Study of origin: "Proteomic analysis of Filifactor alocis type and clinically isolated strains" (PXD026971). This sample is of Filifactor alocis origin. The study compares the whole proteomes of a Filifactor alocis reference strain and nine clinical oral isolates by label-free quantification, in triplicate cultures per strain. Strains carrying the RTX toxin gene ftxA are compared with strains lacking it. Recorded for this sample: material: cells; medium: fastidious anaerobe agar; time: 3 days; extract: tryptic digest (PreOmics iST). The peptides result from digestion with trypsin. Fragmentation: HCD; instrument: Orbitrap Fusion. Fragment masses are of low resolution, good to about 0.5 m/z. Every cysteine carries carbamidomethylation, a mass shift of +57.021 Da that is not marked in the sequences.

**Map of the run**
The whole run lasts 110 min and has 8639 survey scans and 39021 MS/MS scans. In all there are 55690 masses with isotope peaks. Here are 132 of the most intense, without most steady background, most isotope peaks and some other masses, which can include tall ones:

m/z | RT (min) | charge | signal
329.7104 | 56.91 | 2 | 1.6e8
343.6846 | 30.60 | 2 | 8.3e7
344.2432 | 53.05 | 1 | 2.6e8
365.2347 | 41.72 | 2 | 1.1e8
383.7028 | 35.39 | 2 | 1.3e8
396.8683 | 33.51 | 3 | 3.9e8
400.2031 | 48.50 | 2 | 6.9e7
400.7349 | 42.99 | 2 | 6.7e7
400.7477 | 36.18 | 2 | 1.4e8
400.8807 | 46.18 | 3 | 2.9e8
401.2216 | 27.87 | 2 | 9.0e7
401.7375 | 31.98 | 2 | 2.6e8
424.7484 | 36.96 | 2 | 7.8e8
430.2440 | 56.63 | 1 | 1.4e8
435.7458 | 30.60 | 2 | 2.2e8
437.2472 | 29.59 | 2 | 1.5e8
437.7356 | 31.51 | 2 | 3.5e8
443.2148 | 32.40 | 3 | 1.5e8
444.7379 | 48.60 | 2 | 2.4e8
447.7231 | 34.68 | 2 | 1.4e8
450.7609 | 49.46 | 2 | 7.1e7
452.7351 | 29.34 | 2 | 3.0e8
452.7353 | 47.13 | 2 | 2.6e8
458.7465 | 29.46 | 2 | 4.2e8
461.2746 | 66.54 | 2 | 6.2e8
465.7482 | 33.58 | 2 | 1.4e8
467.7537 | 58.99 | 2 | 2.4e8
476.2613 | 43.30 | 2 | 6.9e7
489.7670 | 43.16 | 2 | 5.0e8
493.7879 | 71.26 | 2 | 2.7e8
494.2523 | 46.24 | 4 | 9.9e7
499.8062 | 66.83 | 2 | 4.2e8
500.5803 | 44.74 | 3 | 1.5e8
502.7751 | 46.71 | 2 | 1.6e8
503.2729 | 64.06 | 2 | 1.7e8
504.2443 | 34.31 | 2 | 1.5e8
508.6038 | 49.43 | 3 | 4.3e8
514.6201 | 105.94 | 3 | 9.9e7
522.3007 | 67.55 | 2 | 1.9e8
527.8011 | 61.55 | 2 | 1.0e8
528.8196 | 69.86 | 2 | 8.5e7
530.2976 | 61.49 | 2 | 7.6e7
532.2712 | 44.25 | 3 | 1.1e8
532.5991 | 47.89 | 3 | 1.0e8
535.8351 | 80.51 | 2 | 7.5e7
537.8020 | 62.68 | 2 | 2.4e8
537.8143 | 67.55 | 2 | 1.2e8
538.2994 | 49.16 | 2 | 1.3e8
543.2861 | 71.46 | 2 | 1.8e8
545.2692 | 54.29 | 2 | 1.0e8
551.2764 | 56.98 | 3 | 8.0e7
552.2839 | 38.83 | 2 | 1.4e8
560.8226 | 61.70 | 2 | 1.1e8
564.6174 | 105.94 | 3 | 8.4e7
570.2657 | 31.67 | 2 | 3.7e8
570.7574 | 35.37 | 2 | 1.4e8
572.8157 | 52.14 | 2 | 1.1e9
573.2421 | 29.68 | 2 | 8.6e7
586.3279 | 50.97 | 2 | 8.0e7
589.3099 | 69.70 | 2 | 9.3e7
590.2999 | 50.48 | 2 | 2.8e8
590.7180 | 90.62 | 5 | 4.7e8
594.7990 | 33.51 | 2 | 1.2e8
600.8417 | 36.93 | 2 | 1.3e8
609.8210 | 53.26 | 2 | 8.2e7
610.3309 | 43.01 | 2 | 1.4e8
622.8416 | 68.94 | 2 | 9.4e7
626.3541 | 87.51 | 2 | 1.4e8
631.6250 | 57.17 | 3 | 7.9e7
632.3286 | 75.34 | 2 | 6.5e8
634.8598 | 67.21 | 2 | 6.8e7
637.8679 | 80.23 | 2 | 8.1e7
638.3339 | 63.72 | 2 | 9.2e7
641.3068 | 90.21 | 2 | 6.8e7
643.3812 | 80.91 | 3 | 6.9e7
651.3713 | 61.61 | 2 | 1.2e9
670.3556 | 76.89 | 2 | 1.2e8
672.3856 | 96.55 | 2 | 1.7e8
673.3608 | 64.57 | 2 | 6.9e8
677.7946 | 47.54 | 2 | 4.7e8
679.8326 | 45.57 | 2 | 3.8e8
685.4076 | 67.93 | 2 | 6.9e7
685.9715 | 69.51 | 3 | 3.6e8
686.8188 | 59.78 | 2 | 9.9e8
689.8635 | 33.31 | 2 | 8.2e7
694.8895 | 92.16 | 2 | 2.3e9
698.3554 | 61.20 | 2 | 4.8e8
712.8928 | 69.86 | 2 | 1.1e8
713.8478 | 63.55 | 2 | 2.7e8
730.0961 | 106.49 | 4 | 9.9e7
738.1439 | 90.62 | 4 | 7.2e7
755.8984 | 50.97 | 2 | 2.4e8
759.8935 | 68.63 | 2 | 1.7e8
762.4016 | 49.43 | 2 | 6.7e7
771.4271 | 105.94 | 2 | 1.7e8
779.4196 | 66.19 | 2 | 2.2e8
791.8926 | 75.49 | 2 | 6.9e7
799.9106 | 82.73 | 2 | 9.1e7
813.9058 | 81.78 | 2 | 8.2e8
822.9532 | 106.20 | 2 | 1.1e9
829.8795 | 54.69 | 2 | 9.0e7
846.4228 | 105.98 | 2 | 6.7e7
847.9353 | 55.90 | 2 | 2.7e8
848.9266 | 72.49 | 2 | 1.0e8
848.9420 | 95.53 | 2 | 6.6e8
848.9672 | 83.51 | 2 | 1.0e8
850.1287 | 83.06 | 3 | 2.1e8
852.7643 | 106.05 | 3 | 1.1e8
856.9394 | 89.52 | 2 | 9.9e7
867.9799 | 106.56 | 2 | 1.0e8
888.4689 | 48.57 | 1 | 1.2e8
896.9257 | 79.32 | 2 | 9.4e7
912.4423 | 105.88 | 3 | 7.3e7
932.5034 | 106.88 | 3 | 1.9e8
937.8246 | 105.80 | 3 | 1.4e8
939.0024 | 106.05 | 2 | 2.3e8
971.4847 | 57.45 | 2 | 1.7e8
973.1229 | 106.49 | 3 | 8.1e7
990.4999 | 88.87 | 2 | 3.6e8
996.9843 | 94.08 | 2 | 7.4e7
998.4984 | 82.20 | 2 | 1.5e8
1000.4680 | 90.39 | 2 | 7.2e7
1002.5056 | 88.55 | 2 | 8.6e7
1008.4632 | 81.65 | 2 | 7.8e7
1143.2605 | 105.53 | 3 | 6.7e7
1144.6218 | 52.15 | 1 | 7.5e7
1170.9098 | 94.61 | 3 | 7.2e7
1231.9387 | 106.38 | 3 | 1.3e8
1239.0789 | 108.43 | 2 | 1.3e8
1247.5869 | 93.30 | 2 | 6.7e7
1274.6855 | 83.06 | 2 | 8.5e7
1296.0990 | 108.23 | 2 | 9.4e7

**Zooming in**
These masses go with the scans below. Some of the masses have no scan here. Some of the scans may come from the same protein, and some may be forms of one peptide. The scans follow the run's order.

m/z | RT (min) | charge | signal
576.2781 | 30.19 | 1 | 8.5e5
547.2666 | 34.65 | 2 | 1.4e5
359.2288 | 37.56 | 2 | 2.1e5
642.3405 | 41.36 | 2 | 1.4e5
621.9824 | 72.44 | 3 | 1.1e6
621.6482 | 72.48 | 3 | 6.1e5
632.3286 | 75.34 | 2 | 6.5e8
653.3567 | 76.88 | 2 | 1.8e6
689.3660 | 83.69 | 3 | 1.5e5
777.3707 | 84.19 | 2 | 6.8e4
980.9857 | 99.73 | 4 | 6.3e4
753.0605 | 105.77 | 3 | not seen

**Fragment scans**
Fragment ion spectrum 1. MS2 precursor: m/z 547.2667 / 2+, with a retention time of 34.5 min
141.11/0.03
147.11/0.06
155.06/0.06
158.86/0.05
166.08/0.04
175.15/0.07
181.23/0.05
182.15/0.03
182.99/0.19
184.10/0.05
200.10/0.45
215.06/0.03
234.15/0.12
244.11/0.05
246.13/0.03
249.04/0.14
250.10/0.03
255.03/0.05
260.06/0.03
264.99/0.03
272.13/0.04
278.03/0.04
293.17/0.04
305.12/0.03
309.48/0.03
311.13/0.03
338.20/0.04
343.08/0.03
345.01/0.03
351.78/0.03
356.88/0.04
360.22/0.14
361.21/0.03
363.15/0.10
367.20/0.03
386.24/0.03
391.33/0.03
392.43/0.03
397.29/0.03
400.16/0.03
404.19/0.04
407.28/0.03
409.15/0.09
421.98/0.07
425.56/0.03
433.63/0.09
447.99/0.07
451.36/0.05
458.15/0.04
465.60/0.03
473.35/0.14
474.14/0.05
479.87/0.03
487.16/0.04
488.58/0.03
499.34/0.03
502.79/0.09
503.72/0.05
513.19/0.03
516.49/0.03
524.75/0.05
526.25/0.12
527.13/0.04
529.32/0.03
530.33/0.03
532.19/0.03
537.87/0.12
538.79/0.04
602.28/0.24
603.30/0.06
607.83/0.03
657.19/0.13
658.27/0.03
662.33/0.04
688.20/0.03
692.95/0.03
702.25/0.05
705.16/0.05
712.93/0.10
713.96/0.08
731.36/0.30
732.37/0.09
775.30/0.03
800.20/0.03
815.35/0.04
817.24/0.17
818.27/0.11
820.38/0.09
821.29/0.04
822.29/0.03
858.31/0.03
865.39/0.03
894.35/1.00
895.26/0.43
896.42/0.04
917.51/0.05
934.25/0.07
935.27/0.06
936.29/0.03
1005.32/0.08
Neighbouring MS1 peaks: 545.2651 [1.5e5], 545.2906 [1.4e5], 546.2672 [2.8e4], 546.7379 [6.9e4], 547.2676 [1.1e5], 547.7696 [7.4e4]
Putative peptide: AQYEEIANR, probability 95%
Protein: Keratin, type II cytoskeletal 5 (KRT5, P13647, Homo sapiens) (or a close relative), a common contaminant
Fragment annotation:
mz,ion
175.15,y1
182.99,b2-17
200.10,b2
272.13,y2-17
360.22,y3
361.21,y3 13C
363.15,b3
473.35,y4
502.79,y8-18^2
602.28,y5
731.36,y6
732.37,y6 13C
894.35,y7
895.26,y7 13C

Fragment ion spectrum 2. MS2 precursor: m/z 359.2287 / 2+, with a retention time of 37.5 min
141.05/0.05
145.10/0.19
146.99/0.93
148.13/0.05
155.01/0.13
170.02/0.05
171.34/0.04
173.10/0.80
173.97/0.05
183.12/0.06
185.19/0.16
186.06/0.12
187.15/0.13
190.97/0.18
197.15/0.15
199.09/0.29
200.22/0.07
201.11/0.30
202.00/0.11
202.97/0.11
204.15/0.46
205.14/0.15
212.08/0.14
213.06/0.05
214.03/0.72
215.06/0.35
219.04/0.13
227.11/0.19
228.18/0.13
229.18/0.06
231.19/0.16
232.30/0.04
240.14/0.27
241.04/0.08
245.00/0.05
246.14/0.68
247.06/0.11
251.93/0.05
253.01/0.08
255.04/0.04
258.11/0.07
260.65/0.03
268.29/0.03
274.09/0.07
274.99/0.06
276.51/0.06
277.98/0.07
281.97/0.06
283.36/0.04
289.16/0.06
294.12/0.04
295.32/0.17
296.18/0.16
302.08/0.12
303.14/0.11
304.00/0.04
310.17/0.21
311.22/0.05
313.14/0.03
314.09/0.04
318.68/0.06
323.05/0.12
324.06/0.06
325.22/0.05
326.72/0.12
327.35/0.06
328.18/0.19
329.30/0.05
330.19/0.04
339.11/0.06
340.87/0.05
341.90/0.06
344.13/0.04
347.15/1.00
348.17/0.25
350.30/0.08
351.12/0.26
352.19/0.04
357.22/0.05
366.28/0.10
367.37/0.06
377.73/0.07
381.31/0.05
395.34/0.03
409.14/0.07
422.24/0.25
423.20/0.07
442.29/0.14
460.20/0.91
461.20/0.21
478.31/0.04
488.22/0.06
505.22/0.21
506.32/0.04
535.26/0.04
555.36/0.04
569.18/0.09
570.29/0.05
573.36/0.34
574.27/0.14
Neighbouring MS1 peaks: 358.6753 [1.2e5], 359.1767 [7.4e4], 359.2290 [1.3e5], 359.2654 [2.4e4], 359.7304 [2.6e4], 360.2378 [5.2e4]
Putative peptide: GSLITVK, probability 75%
Protein: Lipoprotein (HMPREF0389_00739, D6GPW6), if the peptide is right
Fragment annotation:
mz,ion
145.10,b2
146.99,y1
240.14,b3-18
246.14,y2
258.11,b3
347.15,y3
350.30,precursor-18^2
442.29,y4-18
460.20,y4
461.20,y4 13C
555.36,y5-18
573.36,y5
574.27,y5 13C

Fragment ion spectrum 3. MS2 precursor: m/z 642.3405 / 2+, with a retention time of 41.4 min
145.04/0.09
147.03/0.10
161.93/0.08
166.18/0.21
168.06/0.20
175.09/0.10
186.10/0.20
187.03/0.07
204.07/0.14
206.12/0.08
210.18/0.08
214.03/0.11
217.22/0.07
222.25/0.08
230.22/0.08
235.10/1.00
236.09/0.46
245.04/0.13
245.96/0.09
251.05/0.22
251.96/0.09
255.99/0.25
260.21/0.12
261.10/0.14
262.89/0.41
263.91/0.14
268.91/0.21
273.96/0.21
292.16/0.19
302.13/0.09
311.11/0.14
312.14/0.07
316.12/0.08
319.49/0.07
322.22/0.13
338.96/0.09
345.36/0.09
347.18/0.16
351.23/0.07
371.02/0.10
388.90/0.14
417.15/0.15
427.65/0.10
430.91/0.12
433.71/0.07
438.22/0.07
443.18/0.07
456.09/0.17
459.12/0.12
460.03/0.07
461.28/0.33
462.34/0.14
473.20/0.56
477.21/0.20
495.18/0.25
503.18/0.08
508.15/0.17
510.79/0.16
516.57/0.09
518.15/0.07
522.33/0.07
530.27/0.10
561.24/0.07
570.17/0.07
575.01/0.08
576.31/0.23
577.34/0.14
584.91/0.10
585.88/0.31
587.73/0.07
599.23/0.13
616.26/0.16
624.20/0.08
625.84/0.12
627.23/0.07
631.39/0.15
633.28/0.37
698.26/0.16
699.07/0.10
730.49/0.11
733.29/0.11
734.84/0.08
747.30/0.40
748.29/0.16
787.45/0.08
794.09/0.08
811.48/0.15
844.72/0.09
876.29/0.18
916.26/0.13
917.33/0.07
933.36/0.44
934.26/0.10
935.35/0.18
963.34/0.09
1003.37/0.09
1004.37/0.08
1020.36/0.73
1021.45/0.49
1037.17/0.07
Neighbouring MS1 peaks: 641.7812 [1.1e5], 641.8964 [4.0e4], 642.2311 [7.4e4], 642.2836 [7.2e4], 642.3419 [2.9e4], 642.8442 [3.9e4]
Putative peptide: unidentified

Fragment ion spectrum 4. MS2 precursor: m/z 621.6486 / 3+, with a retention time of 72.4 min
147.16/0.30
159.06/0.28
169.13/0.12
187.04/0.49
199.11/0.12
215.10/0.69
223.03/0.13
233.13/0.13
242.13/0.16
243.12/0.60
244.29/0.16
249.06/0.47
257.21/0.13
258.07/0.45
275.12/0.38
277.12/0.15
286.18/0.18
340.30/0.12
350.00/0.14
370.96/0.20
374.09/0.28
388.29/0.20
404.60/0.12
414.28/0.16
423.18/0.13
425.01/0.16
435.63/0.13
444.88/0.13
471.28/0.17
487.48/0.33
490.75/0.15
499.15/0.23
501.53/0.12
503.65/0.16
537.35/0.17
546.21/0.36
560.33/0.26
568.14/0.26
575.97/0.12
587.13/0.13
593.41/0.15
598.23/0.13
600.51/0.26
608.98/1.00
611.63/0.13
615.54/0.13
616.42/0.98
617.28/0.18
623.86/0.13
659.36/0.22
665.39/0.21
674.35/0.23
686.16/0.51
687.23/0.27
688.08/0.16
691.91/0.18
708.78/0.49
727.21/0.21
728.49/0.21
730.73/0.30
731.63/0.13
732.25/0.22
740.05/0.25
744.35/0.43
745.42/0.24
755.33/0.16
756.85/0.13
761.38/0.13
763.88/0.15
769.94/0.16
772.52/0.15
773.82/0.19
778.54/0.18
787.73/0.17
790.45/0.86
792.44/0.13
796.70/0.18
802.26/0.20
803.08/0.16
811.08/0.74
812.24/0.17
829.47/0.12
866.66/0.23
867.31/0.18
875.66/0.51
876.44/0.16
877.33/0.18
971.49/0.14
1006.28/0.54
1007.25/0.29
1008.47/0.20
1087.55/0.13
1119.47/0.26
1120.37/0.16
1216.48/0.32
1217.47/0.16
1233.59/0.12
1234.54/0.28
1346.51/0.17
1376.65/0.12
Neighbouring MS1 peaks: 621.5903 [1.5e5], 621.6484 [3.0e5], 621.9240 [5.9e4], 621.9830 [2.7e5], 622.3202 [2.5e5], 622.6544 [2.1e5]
Putative peptide: IESYHFDNLQELVQK, probability 99%
Protein: Lipoprotein (HMPREF0389_00739, D6GPW6)
Fragment annotation:
mz,ion
147.16,y1
215.10,a2
243.12,b2
275.12,y2
374.09,y3
487.48,y4
503.65,b8^2
560.33,b9^2
616.42,y5
686.16,y11^2
744.35,y6
811.08,y13^2
875.66,y14^2
971.49,y8
1006.28,b8
1007.25,b8 13C
1119.47,b9
1120.37,b9 13C
1233.59,y10
1376.65,b11

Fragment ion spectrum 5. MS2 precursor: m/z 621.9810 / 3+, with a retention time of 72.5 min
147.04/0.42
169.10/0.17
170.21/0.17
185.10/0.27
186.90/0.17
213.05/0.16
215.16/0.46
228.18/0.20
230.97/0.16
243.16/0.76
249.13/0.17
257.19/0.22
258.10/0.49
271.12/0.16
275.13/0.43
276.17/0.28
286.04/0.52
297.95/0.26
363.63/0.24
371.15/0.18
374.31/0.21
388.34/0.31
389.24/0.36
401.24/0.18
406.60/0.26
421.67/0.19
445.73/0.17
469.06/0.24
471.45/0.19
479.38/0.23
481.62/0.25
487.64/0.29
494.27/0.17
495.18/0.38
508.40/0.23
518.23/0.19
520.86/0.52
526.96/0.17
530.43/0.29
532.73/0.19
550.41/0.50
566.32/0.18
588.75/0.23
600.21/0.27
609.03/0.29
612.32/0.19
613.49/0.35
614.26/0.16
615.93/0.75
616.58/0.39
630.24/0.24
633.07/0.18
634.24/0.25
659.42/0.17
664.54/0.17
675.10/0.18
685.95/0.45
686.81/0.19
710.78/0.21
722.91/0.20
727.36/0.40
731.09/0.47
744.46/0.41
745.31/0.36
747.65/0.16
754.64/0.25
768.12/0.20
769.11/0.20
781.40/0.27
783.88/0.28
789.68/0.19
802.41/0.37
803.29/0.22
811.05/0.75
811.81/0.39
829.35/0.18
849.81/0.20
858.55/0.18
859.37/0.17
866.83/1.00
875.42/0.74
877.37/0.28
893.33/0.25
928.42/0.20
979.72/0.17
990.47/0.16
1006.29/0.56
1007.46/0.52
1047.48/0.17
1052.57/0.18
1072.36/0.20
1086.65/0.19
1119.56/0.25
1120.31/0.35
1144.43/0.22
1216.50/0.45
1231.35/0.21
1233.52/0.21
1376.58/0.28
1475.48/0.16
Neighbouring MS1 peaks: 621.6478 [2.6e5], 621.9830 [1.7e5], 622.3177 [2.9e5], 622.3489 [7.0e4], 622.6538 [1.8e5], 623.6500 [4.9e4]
Putative peptide: IESYHFDNLQELVQK selected as M+1, probability 99%
Protein: Lipoprotein (HMPREF0389_00739, D6GPW6)
Fragment annotation:
mz,ion
147.04,y1
215.16,a2
243.16,b2
257.19,y2-18
275.13,y2
374.31,y3
389.24,b6^2
612.32,b5-18
615.93,precursor-18^3
630.24,b5
685.95,y11^2
744.46,y6
811.05,y13^2
875.42,y14^2
1006.29,b8
1086.65,y9
1119.56,b9
1233.52,y10
1376.58,b11

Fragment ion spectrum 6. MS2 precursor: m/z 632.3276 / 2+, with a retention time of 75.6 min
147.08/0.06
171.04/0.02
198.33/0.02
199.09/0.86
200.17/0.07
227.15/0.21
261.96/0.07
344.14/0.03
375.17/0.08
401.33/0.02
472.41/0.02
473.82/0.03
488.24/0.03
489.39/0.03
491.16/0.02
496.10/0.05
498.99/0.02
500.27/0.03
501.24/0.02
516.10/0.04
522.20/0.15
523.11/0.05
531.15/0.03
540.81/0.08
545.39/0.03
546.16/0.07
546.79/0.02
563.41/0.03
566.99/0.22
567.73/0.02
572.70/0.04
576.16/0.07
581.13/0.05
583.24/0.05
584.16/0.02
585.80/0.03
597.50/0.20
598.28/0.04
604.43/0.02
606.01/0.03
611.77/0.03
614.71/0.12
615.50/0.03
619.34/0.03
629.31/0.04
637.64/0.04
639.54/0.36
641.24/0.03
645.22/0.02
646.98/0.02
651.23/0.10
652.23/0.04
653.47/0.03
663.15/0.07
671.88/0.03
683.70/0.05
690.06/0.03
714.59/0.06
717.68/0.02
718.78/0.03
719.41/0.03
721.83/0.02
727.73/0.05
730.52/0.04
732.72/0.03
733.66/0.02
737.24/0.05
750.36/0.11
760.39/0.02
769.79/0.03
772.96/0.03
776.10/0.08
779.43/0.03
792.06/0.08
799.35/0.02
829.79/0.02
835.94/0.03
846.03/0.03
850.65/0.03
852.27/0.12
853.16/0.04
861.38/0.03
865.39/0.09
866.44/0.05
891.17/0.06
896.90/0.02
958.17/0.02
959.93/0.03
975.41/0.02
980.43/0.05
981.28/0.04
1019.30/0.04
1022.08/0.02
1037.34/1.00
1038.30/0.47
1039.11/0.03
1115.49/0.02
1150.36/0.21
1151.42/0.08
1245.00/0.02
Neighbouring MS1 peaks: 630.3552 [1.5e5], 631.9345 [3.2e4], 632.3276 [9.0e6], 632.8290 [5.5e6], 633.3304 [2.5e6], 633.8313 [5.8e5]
Putative peptide: unidentified

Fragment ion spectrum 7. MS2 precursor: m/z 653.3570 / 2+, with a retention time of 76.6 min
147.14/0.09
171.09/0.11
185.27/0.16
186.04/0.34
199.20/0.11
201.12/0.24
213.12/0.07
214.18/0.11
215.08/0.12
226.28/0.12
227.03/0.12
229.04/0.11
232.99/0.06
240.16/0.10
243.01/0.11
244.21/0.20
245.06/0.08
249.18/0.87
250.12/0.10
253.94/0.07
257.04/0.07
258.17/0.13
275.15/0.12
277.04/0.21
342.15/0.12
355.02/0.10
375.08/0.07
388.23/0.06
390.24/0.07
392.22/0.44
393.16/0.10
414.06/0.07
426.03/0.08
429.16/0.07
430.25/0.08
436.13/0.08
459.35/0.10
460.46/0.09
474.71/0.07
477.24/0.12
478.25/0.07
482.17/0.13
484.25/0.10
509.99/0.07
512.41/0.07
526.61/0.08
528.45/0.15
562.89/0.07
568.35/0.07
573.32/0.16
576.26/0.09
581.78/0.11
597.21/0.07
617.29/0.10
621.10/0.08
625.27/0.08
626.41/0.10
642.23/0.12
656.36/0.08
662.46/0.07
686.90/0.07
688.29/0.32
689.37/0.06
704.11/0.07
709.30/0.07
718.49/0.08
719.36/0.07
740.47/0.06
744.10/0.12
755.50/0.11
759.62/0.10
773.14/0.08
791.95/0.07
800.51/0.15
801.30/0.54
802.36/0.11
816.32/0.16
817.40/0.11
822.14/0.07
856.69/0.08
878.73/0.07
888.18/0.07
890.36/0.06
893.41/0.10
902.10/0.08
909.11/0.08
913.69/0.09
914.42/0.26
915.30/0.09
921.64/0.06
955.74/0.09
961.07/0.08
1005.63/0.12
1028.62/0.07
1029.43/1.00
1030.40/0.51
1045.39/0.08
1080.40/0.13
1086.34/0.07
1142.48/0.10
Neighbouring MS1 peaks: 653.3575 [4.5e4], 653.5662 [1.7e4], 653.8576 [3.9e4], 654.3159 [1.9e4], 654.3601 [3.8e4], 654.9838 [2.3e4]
Putative peptide: YIDLLDNAIQK, probability 99%
Protein: Uncharacterized protein (HMPREF0389_00058, D6GR54)
Fragment annotation:
mz,ion
147.14,y1
249.18,a2
257.04,y2-18
275.15,y2
277.04,b2
388.23,y3
392.22,b3
393.16,b3 13C
459.35,y4
477.24,a4
573.32,y5
688.29,y6
689.37,y6 13C
801.30,y7
802.36,y7 13C
890.36,a8
914.42,y8
915.30,y8 13C
1029.43,y9
1030.40,y9 13C
1142.48,y10 or b10-17

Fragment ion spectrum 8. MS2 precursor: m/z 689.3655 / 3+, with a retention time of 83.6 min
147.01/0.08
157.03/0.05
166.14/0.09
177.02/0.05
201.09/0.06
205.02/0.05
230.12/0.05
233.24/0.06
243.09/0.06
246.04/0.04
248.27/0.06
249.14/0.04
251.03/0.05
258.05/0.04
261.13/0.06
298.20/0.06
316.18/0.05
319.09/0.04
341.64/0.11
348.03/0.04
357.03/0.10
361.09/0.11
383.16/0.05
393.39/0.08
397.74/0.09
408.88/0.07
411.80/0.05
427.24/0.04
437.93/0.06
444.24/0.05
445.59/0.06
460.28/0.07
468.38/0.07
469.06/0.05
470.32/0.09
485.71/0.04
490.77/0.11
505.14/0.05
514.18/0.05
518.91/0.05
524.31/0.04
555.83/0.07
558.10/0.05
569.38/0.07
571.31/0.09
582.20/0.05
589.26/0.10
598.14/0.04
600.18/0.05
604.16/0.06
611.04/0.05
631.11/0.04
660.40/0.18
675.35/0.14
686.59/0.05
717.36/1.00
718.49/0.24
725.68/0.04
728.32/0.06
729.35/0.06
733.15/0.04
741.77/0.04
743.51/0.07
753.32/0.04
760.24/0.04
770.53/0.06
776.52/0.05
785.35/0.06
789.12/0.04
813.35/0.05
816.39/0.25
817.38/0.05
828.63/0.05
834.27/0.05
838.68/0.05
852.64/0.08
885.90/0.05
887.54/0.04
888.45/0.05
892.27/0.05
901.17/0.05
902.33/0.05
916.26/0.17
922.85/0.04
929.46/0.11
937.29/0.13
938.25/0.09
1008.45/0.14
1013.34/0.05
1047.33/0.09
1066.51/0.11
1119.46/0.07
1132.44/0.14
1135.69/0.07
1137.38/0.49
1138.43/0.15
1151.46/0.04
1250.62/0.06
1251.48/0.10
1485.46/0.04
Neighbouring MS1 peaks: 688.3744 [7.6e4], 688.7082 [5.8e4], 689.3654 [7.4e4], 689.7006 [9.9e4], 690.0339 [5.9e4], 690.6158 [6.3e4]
Putative peptide: no confident match

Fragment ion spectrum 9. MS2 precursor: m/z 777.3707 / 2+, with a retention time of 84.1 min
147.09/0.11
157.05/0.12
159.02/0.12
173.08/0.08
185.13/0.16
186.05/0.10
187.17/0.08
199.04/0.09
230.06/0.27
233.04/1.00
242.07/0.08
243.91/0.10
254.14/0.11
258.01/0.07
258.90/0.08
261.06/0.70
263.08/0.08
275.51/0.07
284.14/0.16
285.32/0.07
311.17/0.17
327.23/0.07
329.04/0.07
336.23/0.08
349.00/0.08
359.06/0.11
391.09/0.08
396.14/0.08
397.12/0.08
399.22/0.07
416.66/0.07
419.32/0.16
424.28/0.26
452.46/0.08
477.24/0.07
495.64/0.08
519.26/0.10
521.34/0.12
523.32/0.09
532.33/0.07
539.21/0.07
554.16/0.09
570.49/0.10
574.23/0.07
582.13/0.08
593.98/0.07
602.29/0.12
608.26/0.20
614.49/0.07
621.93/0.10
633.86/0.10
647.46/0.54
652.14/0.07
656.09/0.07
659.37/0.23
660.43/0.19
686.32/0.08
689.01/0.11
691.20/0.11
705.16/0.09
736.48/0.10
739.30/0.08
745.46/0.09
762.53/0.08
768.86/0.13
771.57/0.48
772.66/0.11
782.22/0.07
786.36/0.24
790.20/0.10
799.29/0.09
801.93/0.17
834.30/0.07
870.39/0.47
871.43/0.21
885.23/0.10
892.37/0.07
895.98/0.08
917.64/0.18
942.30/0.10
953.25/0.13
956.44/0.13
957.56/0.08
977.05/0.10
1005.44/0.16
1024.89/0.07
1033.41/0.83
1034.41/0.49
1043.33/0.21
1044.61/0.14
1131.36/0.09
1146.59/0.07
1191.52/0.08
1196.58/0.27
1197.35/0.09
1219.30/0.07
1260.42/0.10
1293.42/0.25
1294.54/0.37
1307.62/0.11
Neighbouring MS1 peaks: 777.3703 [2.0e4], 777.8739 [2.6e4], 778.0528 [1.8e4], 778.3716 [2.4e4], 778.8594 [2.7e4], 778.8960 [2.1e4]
Putative peptide: MEPYYVYSNFLK, probability 99%
Protein: Radical SAM protein, TIGR01212 family (HMPREF0389_00400, D6GS44)
Fragment annotation:
mz,ion
147.09,y1
233.04,a2
242.07,y2-18
261.06,b2
521.34,y4
608.26,y5
647.46,y10^2
771.57,y6
772.66,y6 13C
870.39,y7
871.43,y7 13C
1033.41,y8 or b8
1196.58,y9
1294.54,b10

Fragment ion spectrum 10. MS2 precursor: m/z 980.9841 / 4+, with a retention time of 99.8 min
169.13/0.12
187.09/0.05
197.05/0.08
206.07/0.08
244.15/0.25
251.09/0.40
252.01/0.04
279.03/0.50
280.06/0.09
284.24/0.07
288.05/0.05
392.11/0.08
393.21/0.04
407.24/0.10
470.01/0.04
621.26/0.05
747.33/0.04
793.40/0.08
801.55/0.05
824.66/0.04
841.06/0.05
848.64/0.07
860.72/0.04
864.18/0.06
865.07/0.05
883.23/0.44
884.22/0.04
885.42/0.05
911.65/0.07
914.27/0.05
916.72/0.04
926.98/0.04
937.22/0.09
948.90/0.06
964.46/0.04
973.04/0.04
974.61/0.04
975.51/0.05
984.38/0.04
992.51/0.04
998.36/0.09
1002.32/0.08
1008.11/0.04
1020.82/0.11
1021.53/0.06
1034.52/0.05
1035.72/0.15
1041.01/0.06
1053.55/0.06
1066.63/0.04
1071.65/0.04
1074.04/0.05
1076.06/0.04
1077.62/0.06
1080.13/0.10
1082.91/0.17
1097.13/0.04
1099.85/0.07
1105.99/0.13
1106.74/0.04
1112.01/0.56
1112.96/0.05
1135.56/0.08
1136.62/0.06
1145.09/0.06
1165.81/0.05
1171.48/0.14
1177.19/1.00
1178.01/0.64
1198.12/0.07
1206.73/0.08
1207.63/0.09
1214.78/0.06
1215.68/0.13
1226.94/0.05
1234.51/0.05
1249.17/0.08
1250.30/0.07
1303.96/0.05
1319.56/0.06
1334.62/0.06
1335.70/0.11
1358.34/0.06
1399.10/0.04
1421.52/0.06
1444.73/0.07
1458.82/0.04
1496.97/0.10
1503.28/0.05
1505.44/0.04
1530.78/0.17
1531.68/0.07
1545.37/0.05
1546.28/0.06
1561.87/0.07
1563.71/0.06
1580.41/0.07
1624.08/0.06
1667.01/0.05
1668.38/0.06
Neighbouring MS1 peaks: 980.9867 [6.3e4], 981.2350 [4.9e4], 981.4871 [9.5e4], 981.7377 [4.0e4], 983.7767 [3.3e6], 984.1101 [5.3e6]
Putative peptide: no confident match

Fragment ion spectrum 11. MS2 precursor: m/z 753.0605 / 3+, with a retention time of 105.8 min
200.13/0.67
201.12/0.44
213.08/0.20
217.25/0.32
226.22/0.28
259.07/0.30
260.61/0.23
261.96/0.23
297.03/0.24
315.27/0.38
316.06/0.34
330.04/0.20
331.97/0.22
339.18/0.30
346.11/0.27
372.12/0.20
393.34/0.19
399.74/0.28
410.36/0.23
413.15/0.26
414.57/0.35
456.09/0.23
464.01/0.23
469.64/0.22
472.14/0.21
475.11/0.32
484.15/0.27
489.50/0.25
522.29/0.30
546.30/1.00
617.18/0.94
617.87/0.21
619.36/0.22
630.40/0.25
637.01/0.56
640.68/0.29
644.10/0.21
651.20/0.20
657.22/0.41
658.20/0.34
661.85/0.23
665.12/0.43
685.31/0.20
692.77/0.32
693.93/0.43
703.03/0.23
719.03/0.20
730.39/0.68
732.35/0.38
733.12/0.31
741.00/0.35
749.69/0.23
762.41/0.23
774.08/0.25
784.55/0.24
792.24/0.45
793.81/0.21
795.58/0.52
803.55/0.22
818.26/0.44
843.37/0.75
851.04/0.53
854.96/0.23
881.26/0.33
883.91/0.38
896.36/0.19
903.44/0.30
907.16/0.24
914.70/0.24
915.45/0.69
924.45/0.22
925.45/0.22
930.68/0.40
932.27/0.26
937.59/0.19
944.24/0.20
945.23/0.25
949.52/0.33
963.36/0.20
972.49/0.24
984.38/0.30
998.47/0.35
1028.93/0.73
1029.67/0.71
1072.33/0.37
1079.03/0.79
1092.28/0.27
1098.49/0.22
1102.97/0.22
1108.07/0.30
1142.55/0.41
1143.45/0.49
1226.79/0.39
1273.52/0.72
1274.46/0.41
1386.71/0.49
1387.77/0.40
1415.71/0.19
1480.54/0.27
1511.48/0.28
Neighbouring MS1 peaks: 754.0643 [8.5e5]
Putative peptide: VTNIEDAQLMIDALLAFHSR, probability 99%
Protein: Lipoprotein (HMPREF0389_00739, D6GPW6)
Fragment annotation:
mz,ion
200.13,y3^2
261.96,y2
297.03,b3-18
315.27,b3
546.30,y4
617.18,y5
693.93,y12^2
730.39,y6
784.55,y14-18^2
793.81,y14^2
843.37,y7
851.04,y15^2
915.45,y16^2
972.49,y17^2
984.38,b9
998.47,b18^2
1028.93,y18^2
1142.55,y10
1273.52,y11
1274.46,y11 13C
1386.71,y12
1387.77,y12 13C

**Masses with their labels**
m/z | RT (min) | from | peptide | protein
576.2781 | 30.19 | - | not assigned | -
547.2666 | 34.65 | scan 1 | AQYEEIANR | KRT5 of Homo sapiens (or a close relative), a contaminant
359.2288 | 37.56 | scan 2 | GSLITVK (uncertain) | Lipoprotein (D6GPW6), if the peptide is right
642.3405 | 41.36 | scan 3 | not assigned | -
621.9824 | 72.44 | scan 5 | IESYHFDNLQELVQK selected as M+1 | Lipoprotein (D6GPW6)
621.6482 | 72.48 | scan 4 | IESYHFDNLQELVQK | Lipoprotein (D6GPW6)
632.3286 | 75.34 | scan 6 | not assigned | -
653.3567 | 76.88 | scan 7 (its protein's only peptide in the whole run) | YIDLLDNAIQK | Uncharacterized protein (D6GR54) (rests on one peptide)
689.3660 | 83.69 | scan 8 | not assigned | -
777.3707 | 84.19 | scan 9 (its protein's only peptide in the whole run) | MEPYYVYSNFLK | Radical SAM protein, TIGR01212 family (D6GS44) (rests on one peptide)
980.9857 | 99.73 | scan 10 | not assigned | -
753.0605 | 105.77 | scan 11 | VTNIEDAQLMIDALLAFHSR | Lipoprotein (D6GPW6)

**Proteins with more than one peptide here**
- Scans 4, 5 and 11: 2 peptides of Lipoprotein (HMPREF0389_00739, D6GPW6). These scans cover residues 59-78 and 169-183 of its 183 residues. Scan 2 may belong here too.